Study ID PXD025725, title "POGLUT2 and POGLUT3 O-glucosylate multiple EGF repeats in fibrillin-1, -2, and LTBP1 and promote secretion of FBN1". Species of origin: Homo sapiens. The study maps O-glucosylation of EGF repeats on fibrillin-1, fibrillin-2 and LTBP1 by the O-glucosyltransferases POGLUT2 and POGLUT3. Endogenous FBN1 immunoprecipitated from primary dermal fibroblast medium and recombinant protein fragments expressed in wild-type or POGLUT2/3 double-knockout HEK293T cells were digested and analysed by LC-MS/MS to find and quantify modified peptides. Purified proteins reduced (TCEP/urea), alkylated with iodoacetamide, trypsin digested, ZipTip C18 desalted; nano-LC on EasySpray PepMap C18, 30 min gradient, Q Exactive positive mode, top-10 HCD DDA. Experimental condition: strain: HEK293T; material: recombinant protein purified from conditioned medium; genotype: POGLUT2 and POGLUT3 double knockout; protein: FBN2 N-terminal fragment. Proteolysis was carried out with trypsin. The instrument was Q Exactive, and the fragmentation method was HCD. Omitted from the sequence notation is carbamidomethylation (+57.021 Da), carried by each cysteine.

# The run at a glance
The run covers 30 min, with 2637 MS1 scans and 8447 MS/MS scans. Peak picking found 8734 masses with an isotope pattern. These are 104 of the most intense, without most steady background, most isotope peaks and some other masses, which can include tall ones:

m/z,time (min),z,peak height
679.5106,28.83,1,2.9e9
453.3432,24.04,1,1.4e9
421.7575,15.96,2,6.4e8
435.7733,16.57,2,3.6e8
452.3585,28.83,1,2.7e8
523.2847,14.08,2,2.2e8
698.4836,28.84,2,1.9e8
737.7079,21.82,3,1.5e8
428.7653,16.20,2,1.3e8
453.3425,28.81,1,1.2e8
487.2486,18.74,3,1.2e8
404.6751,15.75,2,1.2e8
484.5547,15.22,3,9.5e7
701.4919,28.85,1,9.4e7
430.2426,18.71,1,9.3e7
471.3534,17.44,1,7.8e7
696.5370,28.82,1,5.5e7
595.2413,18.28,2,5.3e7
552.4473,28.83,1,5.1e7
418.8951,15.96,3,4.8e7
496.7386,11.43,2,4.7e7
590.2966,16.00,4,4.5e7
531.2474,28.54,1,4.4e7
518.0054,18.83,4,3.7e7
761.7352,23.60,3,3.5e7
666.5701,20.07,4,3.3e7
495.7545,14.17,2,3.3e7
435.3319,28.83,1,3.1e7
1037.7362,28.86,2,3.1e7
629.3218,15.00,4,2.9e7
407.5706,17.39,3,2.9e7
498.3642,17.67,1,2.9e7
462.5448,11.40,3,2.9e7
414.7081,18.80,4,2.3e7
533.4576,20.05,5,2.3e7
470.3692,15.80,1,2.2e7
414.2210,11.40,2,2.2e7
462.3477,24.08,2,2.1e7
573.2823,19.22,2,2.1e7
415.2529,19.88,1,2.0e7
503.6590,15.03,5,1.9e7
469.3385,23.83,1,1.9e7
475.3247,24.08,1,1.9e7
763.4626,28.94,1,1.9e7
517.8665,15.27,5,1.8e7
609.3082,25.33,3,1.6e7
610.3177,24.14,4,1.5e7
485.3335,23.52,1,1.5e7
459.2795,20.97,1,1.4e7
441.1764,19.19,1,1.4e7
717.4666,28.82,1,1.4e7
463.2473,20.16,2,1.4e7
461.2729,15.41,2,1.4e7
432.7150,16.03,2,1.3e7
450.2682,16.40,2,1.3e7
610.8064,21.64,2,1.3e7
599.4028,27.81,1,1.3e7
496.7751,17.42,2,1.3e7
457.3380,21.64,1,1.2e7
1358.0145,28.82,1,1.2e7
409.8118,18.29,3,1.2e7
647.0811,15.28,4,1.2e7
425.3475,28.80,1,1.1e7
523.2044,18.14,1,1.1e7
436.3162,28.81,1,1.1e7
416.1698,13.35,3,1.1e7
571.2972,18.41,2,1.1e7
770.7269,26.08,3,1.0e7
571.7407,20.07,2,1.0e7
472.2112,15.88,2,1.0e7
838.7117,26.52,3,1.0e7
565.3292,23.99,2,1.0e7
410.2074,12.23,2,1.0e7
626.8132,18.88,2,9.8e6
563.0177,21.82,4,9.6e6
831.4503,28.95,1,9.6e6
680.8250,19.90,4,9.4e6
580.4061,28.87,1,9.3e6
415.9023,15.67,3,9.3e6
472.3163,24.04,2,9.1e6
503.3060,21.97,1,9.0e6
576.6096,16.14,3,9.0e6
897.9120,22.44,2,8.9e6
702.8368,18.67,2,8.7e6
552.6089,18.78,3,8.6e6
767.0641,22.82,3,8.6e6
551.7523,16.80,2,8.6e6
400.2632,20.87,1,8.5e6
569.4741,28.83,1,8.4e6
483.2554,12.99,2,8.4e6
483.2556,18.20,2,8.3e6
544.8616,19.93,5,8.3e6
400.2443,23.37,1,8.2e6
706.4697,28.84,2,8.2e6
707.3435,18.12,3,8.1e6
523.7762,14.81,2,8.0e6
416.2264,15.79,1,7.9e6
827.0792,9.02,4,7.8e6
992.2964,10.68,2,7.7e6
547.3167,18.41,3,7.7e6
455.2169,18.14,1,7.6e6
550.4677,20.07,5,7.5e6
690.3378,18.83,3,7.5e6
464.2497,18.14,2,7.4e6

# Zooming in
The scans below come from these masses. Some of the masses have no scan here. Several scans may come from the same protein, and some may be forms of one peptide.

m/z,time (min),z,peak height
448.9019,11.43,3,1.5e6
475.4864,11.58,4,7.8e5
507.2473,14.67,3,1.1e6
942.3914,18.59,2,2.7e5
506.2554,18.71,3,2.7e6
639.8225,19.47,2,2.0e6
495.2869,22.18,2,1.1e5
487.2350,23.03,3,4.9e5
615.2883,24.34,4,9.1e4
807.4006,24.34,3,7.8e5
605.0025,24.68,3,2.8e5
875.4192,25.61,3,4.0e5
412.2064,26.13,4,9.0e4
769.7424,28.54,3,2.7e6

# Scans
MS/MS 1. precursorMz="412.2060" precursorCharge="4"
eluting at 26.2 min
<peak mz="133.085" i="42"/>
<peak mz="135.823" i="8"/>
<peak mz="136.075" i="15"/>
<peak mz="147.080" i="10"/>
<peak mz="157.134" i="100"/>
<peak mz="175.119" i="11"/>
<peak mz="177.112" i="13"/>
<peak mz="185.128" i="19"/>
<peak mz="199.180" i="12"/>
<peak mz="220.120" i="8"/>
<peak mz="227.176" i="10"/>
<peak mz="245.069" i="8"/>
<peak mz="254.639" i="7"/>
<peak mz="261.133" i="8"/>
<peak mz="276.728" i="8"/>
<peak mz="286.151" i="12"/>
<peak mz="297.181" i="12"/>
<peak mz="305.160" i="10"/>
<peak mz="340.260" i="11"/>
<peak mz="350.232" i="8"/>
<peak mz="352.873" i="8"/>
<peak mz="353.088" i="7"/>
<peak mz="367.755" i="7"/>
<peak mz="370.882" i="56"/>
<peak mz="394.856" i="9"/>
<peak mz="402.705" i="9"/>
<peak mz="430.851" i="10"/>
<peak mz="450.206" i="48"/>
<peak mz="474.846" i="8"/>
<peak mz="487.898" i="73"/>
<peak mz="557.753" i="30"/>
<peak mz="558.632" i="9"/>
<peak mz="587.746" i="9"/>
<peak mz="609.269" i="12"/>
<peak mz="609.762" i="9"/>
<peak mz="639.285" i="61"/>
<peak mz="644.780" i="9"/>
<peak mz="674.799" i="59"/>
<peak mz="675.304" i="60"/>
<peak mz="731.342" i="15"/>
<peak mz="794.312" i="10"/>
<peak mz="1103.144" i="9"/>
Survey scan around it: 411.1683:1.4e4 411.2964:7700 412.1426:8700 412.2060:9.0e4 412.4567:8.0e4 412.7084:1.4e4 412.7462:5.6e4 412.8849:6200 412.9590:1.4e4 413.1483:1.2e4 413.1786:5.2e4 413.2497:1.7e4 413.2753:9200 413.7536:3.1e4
Assignment: ALLAYAFALAGNQER + a calcium ion in place of two protons (+37.947 Da) (site open)
How sure: 35%
Interpreted peaks:
* 136.08 = imm Y
* 157.13 = a2
* 175.12 = y1
* 185.13 = b2
* 557.75 = y10++
* 639.29 = y11++
* 674.80 = y12++
* 675.30 = y12++ isotope
* 731.34 = y13++

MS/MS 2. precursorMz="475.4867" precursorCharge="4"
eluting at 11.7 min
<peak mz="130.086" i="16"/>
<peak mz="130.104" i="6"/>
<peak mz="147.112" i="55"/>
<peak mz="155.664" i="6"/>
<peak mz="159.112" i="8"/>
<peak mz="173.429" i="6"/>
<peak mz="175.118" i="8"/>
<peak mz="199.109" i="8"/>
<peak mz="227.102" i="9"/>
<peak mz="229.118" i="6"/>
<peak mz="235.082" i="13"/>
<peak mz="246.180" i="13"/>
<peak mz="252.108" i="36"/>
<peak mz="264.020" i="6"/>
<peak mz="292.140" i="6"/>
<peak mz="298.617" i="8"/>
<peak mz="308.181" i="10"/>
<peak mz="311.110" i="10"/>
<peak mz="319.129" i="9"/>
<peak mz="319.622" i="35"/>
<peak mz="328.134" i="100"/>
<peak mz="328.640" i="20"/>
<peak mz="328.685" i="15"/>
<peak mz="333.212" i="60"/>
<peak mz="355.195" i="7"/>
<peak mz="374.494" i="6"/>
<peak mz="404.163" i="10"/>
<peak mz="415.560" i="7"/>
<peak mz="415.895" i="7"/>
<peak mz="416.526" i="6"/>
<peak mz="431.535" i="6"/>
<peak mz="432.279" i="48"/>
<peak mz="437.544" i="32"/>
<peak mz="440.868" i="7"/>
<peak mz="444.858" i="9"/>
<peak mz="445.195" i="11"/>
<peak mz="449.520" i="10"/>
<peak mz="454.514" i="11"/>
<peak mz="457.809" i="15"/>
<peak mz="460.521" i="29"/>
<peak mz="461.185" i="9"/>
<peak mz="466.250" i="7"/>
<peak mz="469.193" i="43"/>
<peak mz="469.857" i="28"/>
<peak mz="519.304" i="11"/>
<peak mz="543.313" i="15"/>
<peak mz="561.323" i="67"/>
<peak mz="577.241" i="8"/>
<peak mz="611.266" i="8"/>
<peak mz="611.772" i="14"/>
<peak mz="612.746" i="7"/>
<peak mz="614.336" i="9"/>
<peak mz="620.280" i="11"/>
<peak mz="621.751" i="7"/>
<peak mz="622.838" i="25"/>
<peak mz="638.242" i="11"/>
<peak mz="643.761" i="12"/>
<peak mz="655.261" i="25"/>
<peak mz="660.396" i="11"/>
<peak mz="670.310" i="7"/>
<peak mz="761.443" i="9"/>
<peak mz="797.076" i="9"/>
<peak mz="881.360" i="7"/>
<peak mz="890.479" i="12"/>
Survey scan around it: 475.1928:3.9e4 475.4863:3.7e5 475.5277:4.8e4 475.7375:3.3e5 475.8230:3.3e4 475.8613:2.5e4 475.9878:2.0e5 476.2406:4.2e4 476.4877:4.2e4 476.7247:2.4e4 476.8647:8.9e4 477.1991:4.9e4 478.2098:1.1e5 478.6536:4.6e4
Assignment: NHKCDPEKETVEVSVK
How sure: 99%
Interpreted peaks:
* 130.09 = y1-NH3
* 147.11 = y1
* 199.11 = PE-CO internal
* 227.10 = PE internal
* 229.12 = VE internal
* 235.08 = b2-NH3
* 246.18 = y2
* 252.11 = b2
* 319.13 = b5-H2O++
* 319.62 = b5-NH3++
* 328.13 = b5++
* 333.21 = y3
* 355.20 = PEK internal
* 415.56 = y11+++
* 415.90 = y11+++ isotope
* 432.28 = y4
* 543.31 = y5-H2O
* 561.32 = y5
* 611.27 = b10-H2O++
* 620.28 = b10++
* 622.84 = y11++
* 655.26 = b5
* 660.40 = y6
* 761.44 = y7
* 881.36 = b7
* 890.48 = y8

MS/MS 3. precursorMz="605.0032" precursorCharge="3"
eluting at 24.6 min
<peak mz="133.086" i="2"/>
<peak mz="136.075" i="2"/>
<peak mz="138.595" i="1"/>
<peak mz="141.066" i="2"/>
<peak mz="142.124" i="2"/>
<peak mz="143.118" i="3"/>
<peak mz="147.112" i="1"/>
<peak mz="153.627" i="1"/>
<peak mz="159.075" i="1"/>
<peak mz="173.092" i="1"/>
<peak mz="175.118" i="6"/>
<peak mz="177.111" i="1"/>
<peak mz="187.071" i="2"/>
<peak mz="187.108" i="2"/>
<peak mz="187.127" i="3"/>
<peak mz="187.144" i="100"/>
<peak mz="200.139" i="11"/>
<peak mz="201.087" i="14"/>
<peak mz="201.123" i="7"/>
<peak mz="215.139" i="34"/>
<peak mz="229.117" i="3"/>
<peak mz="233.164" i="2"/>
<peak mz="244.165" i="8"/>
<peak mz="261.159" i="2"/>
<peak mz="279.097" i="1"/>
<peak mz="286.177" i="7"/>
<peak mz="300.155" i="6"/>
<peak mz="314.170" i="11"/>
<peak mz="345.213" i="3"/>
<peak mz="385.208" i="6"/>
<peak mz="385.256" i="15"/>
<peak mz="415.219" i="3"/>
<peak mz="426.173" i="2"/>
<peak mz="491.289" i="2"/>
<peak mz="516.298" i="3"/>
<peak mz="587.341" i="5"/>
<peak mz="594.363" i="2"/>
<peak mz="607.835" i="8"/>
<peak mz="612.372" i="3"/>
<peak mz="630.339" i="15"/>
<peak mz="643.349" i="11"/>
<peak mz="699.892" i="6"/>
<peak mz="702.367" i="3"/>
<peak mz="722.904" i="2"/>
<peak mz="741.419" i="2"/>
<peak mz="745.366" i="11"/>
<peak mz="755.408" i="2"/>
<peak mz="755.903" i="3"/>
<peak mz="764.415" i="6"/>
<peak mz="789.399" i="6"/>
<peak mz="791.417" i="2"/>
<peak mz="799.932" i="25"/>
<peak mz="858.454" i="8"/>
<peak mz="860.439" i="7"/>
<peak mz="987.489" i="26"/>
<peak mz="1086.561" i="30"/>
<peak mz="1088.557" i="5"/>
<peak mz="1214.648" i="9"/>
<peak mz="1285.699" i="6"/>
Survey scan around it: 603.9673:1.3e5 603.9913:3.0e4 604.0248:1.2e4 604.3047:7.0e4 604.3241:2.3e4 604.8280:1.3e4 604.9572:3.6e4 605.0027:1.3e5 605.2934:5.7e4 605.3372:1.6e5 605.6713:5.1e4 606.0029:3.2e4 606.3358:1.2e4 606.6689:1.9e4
Assignment: TLAEIAKVELDNMPLR
How sure: 99%
Interpreted peaks:
* 173.09 = AE-CO internal
* 175.12 = y1
* 187.14 = a2
* 200.14 = AK internal
* 201.09 = AE internal
* 201.12 = VE-CO internal
* 215.14 = b2
* 229.12 = VE internal
* 286.18 = b3
* 314.17 = LAE internal
* 385.21 = AEIA internal
* 385.26 = y3
* 415.22 = b4
* 516.30 = y4
* 607.84 = y10++
* 630.34 = y5
* 643.35 = y11++
* 699.89 = y12++
* 745.37 = y6
* 755.41 = y13-H2O++
* 755.90 = y13-NH3++
* 764.42 = y13++
* 791.42 = y14-NH3++
* 799.93 = y14++
* 858.45 = y7
* 987.49 = y8
* 1086.56 = y9
* 1214.65 = y10
* 1285.70 = y11

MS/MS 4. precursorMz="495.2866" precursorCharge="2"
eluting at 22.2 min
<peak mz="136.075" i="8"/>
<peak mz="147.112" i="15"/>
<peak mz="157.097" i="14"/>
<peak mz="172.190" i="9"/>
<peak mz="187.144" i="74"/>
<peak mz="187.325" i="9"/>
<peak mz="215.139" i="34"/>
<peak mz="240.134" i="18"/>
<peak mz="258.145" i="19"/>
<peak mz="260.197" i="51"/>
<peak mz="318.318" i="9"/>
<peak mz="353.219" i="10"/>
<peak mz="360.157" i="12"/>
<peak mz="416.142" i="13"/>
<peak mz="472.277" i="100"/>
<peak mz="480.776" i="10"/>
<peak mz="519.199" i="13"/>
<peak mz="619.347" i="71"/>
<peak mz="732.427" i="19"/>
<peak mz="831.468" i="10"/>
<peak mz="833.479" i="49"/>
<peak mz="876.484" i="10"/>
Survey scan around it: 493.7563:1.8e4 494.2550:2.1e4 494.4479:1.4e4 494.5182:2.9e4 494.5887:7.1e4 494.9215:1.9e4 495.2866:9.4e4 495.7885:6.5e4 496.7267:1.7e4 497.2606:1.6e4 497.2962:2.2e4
Assignment: GVTLFPDIK
How sure: 99%
Interpreted peaks:
* 147.11 = y1
* 157.10 = b2
* 187.14 = TL-CO internal
* 215.14 = TL internal
* 240.13 = b3-H2O
* 258.15 = b3
* 260.20 = y2
* 353.22 = b4-H2O
* 360.16 = FPD internal
* 472.28 = y4
* 619.35 = y5
* 732.43 = y6
* 833.48 = y7

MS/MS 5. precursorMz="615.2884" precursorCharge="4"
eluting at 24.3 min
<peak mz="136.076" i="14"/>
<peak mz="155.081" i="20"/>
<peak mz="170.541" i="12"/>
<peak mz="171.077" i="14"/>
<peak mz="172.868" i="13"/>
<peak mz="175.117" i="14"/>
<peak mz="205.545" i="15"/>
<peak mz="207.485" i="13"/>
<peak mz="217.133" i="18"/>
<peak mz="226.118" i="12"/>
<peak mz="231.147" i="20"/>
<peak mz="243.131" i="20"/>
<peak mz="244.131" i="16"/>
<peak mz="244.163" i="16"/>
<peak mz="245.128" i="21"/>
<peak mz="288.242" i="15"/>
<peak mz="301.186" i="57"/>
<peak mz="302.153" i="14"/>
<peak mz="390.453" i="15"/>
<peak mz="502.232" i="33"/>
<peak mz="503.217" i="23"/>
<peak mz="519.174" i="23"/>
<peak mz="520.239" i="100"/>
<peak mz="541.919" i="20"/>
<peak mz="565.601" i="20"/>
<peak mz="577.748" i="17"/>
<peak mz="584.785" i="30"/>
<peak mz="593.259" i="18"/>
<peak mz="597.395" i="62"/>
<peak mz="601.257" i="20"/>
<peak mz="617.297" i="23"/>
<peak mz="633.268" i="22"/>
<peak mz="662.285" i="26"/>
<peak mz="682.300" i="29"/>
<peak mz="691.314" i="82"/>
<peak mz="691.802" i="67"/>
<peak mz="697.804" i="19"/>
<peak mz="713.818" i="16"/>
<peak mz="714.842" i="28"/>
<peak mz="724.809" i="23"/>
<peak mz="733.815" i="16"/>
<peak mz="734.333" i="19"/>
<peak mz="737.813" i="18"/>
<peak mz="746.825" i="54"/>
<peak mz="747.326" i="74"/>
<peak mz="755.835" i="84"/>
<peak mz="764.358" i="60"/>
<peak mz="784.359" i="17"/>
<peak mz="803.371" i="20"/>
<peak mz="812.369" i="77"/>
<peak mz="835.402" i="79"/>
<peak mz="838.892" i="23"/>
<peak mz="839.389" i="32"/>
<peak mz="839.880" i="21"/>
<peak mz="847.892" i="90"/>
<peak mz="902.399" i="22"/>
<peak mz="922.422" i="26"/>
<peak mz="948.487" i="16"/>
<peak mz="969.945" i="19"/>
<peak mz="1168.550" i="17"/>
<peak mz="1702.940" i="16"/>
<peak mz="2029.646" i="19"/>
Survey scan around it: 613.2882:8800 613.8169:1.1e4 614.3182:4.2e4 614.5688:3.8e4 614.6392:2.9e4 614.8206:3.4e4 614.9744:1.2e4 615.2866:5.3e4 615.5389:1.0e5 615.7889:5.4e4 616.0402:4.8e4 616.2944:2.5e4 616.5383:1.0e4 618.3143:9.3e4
Assignment: KDEFPFALEVQTLPQTCDGPK with a potassium ion in place of a proton (+37.956 Da) (unlocalised)
How sure: 90%
Interpreted peaks:
* 155.08 = GP internal
* 217.13 = FP-CO internal
* 226.12 = b2-H2O
* 243.13 = LE internal
* 244.13 = b2
* 244.16 = y2
* 245.13 = FP internal
* 301.19 = y3
* 502.23 = b4-H2O
* 503.22 = b4-NH3
* 520.24 = b4
* 577.75 = y10++
* 617.30 = b5
* 633.27 = y11-NH3++
* 682.30 = y12-H2O++
* 691.31 = y12++
* 746.83 = y13-H2O++
* 747.33 = b6-NH3
* 755.84 = y13++
* 764.36 = b6
* 803.37 = y14-H2O++
* 812.37 = y14++
* 835.40 = b7
* 838.89 = y15-H2O++
* 839.39 = y15-NH3++
* 847.89 = y15++
* 948.49 = b8
* 969.95 = y17++

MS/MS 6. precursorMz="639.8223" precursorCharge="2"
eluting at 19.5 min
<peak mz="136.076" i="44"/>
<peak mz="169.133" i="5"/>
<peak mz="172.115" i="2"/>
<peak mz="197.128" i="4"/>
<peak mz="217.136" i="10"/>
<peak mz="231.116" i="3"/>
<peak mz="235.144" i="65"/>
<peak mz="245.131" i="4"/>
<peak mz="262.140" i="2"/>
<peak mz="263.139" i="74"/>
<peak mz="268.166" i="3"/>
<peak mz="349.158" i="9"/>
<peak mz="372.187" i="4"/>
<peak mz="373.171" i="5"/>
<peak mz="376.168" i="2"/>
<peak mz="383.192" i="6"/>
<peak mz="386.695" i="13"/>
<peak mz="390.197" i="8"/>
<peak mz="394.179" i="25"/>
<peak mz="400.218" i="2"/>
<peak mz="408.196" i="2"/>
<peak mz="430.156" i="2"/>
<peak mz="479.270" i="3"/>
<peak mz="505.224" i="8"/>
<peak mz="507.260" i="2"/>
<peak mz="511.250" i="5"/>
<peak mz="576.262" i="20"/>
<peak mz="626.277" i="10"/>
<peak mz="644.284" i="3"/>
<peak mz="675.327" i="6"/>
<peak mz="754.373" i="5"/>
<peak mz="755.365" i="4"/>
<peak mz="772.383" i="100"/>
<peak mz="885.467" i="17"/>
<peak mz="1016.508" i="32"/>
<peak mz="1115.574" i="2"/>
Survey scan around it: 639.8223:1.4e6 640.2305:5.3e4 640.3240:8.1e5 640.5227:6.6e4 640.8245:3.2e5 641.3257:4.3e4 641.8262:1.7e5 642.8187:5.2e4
Assignment: QHAGIGHAM(+15.99)VNK
How sure: 80%
Interpreted peaks:
* 376.17 = b4-H2O
* 386.70 = b8++
* 394.18 = b4
* 479.27 = a5
* 507.26 = b5
* 754.37 = b8-H2O
* 755.37 = b8-NH3
* 772.38 = b8
* 885.47 = y8

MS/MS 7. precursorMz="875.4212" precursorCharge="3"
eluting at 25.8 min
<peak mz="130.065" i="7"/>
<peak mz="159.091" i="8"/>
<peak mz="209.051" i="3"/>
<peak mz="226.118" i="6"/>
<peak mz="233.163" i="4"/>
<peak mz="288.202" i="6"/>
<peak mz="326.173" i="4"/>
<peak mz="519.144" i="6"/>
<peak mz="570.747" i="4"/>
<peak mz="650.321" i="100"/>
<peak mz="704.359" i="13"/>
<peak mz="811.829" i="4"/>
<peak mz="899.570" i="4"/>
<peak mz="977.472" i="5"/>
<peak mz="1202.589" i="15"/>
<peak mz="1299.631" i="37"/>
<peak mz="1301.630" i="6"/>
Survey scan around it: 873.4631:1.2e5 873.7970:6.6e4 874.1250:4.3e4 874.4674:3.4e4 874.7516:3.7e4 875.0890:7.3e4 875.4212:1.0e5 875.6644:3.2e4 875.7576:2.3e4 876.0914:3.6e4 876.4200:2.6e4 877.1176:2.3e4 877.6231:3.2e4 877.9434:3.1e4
Assignment: unidentified

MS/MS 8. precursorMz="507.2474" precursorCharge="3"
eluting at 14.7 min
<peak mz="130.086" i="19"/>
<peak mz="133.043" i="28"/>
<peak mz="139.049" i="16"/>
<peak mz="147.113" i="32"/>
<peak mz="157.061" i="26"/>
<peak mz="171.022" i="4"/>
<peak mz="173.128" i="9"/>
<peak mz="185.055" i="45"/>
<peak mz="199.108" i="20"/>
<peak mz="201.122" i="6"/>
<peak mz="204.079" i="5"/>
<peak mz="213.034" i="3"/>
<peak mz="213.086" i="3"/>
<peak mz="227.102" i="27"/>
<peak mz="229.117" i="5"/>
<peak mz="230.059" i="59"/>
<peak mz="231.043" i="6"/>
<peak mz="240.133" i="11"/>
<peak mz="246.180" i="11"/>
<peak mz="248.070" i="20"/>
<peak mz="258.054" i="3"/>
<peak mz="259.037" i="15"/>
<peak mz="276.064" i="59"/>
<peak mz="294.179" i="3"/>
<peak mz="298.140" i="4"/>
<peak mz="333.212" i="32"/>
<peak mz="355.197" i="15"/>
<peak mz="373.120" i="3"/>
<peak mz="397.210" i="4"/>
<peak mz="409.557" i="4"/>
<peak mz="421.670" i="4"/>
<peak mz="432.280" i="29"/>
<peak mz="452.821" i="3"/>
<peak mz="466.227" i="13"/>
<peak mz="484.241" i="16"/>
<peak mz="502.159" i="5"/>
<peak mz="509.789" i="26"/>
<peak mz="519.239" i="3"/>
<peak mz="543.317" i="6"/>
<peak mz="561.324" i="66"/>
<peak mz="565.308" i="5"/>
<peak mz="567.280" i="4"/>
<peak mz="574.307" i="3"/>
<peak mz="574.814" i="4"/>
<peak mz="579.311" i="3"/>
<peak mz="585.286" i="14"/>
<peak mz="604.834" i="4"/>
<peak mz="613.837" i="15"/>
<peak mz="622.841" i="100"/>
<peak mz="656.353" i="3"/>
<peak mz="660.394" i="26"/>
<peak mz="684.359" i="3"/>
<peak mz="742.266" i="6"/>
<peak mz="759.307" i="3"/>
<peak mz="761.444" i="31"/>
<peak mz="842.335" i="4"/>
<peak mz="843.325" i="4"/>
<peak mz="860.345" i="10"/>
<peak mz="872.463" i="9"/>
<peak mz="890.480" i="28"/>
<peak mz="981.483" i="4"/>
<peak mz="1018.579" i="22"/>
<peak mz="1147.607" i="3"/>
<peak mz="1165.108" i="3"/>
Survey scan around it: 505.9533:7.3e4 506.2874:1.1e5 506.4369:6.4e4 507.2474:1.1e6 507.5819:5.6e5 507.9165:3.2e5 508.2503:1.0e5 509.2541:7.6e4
Relative to scan 2, the neutral mass is about 379.20 Da lighter. The peaks in common include that scan's y2, y3, y4, y5, y6, y7, y8 and y11++. Shifted by that mass: scan 2's b5 to 276.06 (b2 here), b7 to 502.16 (b4 here).
Assignment: CDPEKETVEVSVK
How sure: 99%
Interpreted peaks:
* 130.09 = y1-NH3
* 133.04 = a1
* 147.11 = y1
* 173.13 = TV-CO internal
* 199.11 = PE-CO internal
* 201.12 = TV internal
* 213.09 = DP internal
* 227.10 = PE internal
* 229.12 = VE internal
* 246.18 = y2
* 248.07 = a2
* 258.05 = b2-H2O
* 276.06 = b2
* 333.21 = y3
* 355.20 = PEK internal
* 373.12 = b3
* 421.67 = b7-H2O++
* 432.28 = y4
* 484.24 = PEKE internal
* 502.16 = b4
* 509.79 = y9++
* 543.32 = y5-H2O
* 561.32 = y5
* 565.31 = y10-H2O++
* 574.31 = y10++
* 574.81 = y10++ isotope
* 585.29 = PEKET internal
* 613.84 = y11-H2O++
* 622.84 = y11++
* 660.39 = y6
* 684.36 = PEKETV internal
* 742.27 = b6-NH3
* 759.31 = b6
* 761.44 = y7
* 842.34 = b7-H2O
* 843.33 = b7-NH3
* 860.35 = b7
* 872.46 = y8-H2O
* 890.48 = y8
* 1018.58 = y9
* 1147.61 = y10

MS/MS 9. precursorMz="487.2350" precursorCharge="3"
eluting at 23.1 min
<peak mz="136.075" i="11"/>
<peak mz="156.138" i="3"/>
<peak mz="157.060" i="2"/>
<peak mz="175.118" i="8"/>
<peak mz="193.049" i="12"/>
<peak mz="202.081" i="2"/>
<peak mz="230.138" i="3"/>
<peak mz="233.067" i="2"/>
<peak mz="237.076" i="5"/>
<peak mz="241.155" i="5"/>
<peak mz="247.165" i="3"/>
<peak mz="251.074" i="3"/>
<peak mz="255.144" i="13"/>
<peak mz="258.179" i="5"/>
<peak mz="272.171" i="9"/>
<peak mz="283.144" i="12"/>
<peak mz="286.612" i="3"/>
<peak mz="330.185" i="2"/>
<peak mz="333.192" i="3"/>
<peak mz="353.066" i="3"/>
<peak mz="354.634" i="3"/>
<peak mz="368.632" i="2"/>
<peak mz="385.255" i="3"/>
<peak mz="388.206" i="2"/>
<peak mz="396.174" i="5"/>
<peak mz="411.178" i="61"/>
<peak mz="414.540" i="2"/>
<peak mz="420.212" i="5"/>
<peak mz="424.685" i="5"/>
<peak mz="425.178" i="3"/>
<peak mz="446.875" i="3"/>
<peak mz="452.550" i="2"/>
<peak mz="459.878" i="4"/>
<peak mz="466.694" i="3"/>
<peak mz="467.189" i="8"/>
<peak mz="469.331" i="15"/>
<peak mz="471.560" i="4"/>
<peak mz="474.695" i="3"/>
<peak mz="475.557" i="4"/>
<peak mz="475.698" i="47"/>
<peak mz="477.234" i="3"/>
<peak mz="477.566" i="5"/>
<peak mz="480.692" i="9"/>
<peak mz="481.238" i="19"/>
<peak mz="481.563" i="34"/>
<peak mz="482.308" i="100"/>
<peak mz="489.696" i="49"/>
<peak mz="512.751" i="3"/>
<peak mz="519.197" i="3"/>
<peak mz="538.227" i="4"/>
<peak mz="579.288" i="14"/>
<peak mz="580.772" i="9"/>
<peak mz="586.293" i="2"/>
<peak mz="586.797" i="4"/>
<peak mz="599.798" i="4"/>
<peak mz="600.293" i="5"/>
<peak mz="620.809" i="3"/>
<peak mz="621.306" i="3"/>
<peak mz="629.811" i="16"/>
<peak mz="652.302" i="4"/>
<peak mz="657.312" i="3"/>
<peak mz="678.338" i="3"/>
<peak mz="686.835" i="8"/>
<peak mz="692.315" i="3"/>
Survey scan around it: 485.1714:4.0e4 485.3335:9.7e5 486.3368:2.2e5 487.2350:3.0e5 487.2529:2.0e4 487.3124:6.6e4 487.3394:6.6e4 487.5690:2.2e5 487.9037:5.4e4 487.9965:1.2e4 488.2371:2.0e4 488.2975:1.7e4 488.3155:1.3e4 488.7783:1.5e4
Assignment: SNSFVYLEPLPR and a calcium ion in place of two protons (+37.947 Da), position not fixed by the fragments
How sure: 90%
Interpreted peaks:
* 136.08 = imm Y
* 175.12 = y1
* 202.08 = b2
* 255.14 = y2-NH3
* 272.17 = y2
* 385.26 = y3
* 420.21 = y10+++
* 482.31 = y4
* 586.29 = y9++
* 620.81 = y10-H2O++
* 621.31 = y10-H2O++ isotope
* 629.81 = y10++
* 686.84 = y11++

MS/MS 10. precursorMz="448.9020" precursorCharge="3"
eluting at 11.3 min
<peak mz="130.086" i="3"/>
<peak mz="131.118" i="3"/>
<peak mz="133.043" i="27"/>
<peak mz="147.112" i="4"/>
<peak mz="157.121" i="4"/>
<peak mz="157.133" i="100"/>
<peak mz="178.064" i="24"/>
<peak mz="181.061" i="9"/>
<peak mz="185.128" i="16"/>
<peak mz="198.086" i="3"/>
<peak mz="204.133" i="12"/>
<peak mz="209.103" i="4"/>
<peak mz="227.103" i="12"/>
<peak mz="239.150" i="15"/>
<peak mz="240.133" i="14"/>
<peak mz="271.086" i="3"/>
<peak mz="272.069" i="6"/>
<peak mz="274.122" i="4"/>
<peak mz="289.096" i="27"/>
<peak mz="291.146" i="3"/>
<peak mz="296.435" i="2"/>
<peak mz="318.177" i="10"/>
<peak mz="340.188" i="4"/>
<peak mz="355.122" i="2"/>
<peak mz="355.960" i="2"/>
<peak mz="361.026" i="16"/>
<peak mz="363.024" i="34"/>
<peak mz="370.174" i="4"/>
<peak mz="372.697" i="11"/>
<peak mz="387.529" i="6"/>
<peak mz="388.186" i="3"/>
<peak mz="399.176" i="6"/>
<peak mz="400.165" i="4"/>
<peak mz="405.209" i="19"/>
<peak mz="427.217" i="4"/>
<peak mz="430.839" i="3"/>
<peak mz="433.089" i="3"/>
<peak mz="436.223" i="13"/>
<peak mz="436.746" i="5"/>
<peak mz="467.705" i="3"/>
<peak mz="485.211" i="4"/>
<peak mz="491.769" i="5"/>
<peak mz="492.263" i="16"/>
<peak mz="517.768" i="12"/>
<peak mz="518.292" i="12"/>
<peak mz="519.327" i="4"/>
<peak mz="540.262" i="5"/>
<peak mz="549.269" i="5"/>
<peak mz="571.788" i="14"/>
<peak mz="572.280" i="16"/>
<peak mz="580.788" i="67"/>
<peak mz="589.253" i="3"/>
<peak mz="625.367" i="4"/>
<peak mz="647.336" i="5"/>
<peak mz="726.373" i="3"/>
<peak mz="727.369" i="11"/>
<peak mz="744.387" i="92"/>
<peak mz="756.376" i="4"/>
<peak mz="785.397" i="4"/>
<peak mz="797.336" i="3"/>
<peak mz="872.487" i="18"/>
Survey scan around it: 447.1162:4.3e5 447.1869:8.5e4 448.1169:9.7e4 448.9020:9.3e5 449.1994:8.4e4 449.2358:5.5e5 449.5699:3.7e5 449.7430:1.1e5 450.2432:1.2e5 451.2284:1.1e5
Assignment: not identified

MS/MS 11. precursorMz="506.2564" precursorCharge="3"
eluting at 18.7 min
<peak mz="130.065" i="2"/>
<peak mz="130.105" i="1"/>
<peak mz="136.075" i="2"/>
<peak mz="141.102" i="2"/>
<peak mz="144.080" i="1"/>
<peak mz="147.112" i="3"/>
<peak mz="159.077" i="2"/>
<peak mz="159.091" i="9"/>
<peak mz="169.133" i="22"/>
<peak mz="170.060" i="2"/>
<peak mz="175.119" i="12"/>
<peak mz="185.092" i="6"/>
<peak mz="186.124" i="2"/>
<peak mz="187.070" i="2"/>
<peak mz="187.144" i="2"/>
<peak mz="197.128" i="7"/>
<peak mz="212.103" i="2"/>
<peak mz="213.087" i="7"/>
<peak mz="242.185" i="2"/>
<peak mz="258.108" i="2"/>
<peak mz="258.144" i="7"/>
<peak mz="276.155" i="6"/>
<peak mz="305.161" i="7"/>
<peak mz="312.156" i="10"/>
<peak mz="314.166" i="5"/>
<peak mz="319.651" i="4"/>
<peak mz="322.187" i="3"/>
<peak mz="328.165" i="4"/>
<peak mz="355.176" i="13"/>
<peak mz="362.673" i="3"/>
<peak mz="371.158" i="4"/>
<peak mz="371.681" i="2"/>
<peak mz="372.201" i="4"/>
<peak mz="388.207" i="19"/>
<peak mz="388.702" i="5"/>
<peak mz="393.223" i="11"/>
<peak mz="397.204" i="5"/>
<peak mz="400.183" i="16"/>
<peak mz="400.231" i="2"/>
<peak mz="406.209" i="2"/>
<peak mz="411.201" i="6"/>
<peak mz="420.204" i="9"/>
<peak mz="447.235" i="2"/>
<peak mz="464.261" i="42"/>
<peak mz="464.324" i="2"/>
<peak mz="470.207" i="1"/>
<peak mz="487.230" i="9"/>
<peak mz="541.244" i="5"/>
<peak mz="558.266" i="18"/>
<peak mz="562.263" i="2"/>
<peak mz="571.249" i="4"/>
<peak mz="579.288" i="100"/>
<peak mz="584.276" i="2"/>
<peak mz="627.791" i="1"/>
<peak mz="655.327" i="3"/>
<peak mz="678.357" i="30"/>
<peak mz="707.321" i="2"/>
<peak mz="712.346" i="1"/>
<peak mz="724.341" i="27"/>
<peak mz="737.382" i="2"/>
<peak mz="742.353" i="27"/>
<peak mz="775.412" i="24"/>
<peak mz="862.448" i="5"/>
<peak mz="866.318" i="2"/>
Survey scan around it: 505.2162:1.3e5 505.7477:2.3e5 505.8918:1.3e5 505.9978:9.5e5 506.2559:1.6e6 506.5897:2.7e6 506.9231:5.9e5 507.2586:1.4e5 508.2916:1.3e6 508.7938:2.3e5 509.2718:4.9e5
Assignment: no confident match

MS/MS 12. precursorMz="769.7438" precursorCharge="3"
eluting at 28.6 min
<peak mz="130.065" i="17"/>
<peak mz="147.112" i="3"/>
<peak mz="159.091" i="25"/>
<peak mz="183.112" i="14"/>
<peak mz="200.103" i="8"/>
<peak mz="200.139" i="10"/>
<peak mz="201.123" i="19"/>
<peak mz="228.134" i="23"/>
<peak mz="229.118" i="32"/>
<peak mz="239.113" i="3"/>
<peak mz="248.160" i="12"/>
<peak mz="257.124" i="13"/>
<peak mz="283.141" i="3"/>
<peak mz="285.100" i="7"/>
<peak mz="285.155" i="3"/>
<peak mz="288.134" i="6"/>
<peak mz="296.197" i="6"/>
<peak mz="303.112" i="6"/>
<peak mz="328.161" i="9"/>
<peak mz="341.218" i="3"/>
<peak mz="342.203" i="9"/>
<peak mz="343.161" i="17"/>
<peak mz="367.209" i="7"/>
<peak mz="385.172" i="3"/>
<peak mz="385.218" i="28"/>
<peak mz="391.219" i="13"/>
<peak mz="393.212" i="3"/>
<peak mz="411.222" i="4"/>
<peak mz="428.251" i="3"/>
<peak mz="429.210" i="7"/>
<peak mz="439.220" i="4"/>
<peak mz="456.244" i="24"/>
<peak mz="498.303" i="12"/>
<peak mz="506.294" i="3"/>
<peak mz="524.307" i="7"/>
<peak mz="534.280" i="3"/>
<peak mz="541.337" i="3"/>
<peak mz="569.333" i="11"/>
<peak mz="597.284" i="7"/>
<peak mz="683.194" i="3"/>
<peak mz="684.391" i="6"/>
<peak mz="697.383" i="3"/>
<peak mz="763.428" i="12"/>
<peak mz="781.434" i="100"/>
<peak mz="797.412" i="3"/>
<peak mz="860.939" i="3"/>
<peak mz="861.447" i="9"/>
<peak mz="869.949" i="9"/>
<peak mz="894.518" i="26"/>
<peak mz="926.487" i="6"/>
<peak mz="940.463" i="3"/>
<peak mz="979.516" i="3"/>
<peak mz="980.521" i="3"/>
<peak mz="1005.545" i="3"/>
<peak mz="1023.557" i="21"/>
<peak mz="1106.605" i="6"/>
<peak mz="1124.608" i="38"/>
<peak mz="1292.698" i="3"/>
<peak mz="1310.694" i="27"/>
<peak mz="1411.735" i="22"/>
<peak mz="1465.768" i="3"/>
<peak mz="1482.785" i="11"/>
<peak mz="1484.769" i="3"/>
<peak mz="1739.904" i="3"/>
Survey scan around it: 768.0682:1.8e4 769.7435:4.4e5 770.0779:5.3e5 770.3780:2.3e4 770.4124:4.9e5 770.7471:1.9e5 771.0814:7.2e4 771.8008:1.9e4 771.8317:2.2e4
Assignment: unknown

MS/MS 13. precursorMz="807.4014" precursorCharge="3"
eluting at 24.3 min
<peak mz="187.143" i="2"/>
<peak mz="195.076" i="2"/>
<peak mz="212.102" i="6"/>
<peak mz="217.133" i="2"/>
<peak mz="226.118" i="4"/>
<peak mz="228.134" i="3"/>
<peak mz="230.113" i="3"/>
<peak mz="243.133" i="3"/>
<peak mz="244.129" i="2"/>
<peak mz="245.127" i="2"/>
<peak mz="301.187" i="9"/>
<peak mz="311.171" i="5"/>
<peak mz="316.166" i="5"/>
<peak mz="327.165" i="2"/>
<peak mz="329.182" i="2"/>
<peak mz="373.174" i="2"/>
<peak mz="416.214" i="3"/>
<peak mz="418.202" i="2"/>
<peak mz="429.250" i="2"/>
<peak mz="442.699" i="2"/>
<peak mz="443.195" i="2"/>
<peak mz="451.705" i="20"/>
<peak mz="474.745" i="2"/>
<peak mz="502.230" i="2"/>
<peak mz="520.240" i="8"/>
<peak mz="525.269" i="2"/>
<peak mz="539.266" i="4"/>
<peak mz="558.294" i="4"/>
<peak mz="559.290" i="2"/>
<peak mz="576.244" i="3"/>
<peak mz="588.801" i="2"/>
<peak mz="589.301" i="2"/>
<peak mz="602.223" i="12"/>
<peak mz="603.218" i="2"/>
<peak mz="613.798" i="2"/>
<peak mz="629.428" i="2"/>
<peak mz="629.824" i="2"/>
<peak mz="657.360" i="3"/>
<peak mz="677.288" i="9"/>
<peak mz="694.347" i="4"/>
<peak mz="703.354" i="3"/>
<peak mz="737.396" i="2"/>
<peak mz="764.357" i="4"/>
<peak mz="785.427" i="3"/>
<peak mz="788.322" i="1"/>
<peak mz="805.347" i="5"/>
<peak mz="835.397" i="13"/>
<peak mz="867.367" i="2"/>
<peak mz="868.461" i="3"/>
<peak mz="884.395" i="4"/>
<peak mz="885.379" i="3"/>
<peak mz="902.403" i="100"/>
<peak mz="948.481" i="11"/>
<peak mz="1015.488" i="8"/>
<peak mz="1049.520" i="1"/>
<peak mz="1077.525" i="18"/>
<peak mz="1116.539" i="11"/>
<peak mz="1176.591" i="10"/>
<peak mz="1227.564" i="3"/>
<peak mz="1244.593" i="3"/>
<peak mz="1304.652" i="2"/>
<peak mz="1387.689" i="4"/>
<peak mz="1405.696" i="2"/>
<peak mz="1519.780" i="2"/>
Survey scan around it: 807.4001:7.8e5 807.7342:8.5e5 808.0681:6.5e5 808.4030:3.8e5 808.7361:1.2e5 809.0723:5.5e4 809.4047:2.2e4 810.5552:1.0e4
Compared with scan 5, this peptide measures about 37.94 Da lighter. The peaks in common include that scan's b2, b4, b6, b7, b8 and y3.
Assignment: KDEFPFALEVQTLPQTCDGPK
How sure: 99%
Interpreted peaks:
* 212.10 = QT-H2O internal
* 217.13 = FP-CO internal
* 226.12 = b2-H2O
* 228.13 = VQ internal
* 230.11 = QT internal
* 243.13 = LE internal
* 244.13 = b2
* 245.13 = FP internal
* 301.19 = y3
* 311.17 = VQT-H2O internal
* 316.17 = PFA internal
* 327.17 = PQT internal
* 329.18 = VQT internal
* 373.17 = b3
* 416.21 = y4
* 418.20 = b7++
* 429.25 = PFAL internal
* 442.70 = y8-H2O++
* 443.20 = y8-NH3++
* 451.71 = y8++
* 474.75 = b8++
* 502.23 = b4-H2O
* 520.24 = b4
* 539.27 = b9++
* 558.29 = PFALE internal
* 576.24 = y5
* 588.80 = b10++
* 589.30 = b10++ isotope
* 602.22 = PQTCD internal
* 613.80 = y11-H2O++
* 657.36 = PFALEV internal
* 677.29 = y6
* 694.35 = b12-H2O++
* 703.35 = b12++
* 764.36 = b6
* 788.32 = y7-NH3
* 805.35 = y7
* 835.40 = b7
* 884.40 = y8-H2O
* 885.38 = y8-NH3
* 902.40 = y8
* 948.48 = b8
* 1015.49 = y9
* 1077.53 = b9
* 1116.54 = y10
* 1176.59 = b10
* 1227.56 = y11-NH3
* 1244.59 = y11
* 1304.65 = b11
* 1387.69 = b12-H2O
* 1405.70 = b12

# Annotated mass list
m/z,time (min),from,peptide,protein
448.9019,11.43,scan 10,not assigned,-
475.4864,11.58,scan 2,NHKCDPEKETVEVSVK,SLC39A10
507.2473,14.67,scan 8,CDPEKETVEVSVK,SLC39A10
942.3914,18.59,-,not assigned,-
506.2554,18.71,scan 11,not assigned,-
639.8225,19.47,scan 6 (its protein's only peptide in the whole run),QHAGIGHAM(+15.99)VNK (uncertain),"NRXN2, if the peptide is right (rests on one peptide)"
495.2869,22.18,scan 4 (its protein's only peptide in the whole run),GVTLFPDIK,CLSTN2 (rests on one peptide)
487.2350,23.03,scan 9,"SNSFVYLEPLPR plus a calcium ion in place of two protons (+37.947 Da), site not determined","A2M of Bos taurus, a contaminant"
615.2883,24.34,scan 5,"KDEFPFALEVQTLPQTCDGPK plus a potassium ion in place of a proton (+37.956 Da), site not determined","A2M of Bos taurus, a contaminant"
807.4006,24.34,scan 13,KDEFPFALEVQTLPQTCDGPK,"A2M of Bos taurus, a contaminant"
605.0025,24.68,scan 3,TLAEIAKVELDNMPLR,NONO
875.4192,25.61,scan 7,not assigned,-
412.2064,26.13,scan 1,"ALLAYAFALAGNQER plus a calcium ion in place of two protons (+37.947 Da), site not determined (only a guess)","A2M of Bos taurus, a contaminant, if the peptide is right"
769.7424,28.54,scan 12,not assigned,-

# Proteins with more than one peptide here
- Scans 2 and 8: 2 peptides of Zinc transporter ZIP10 (SLC39A10, Q9ULF5). These scans cover residues 150-165 of its 831 residues.
- Scans 5, 9 and 13: 2 peptides of Alpha-2-macroglobulin (A2M, Q7SIH1, Bos taurus), a common contaminant. These scans cover residues 455-466 and 1373-1393 of its 1510 residues. Scan 1 may belong here too.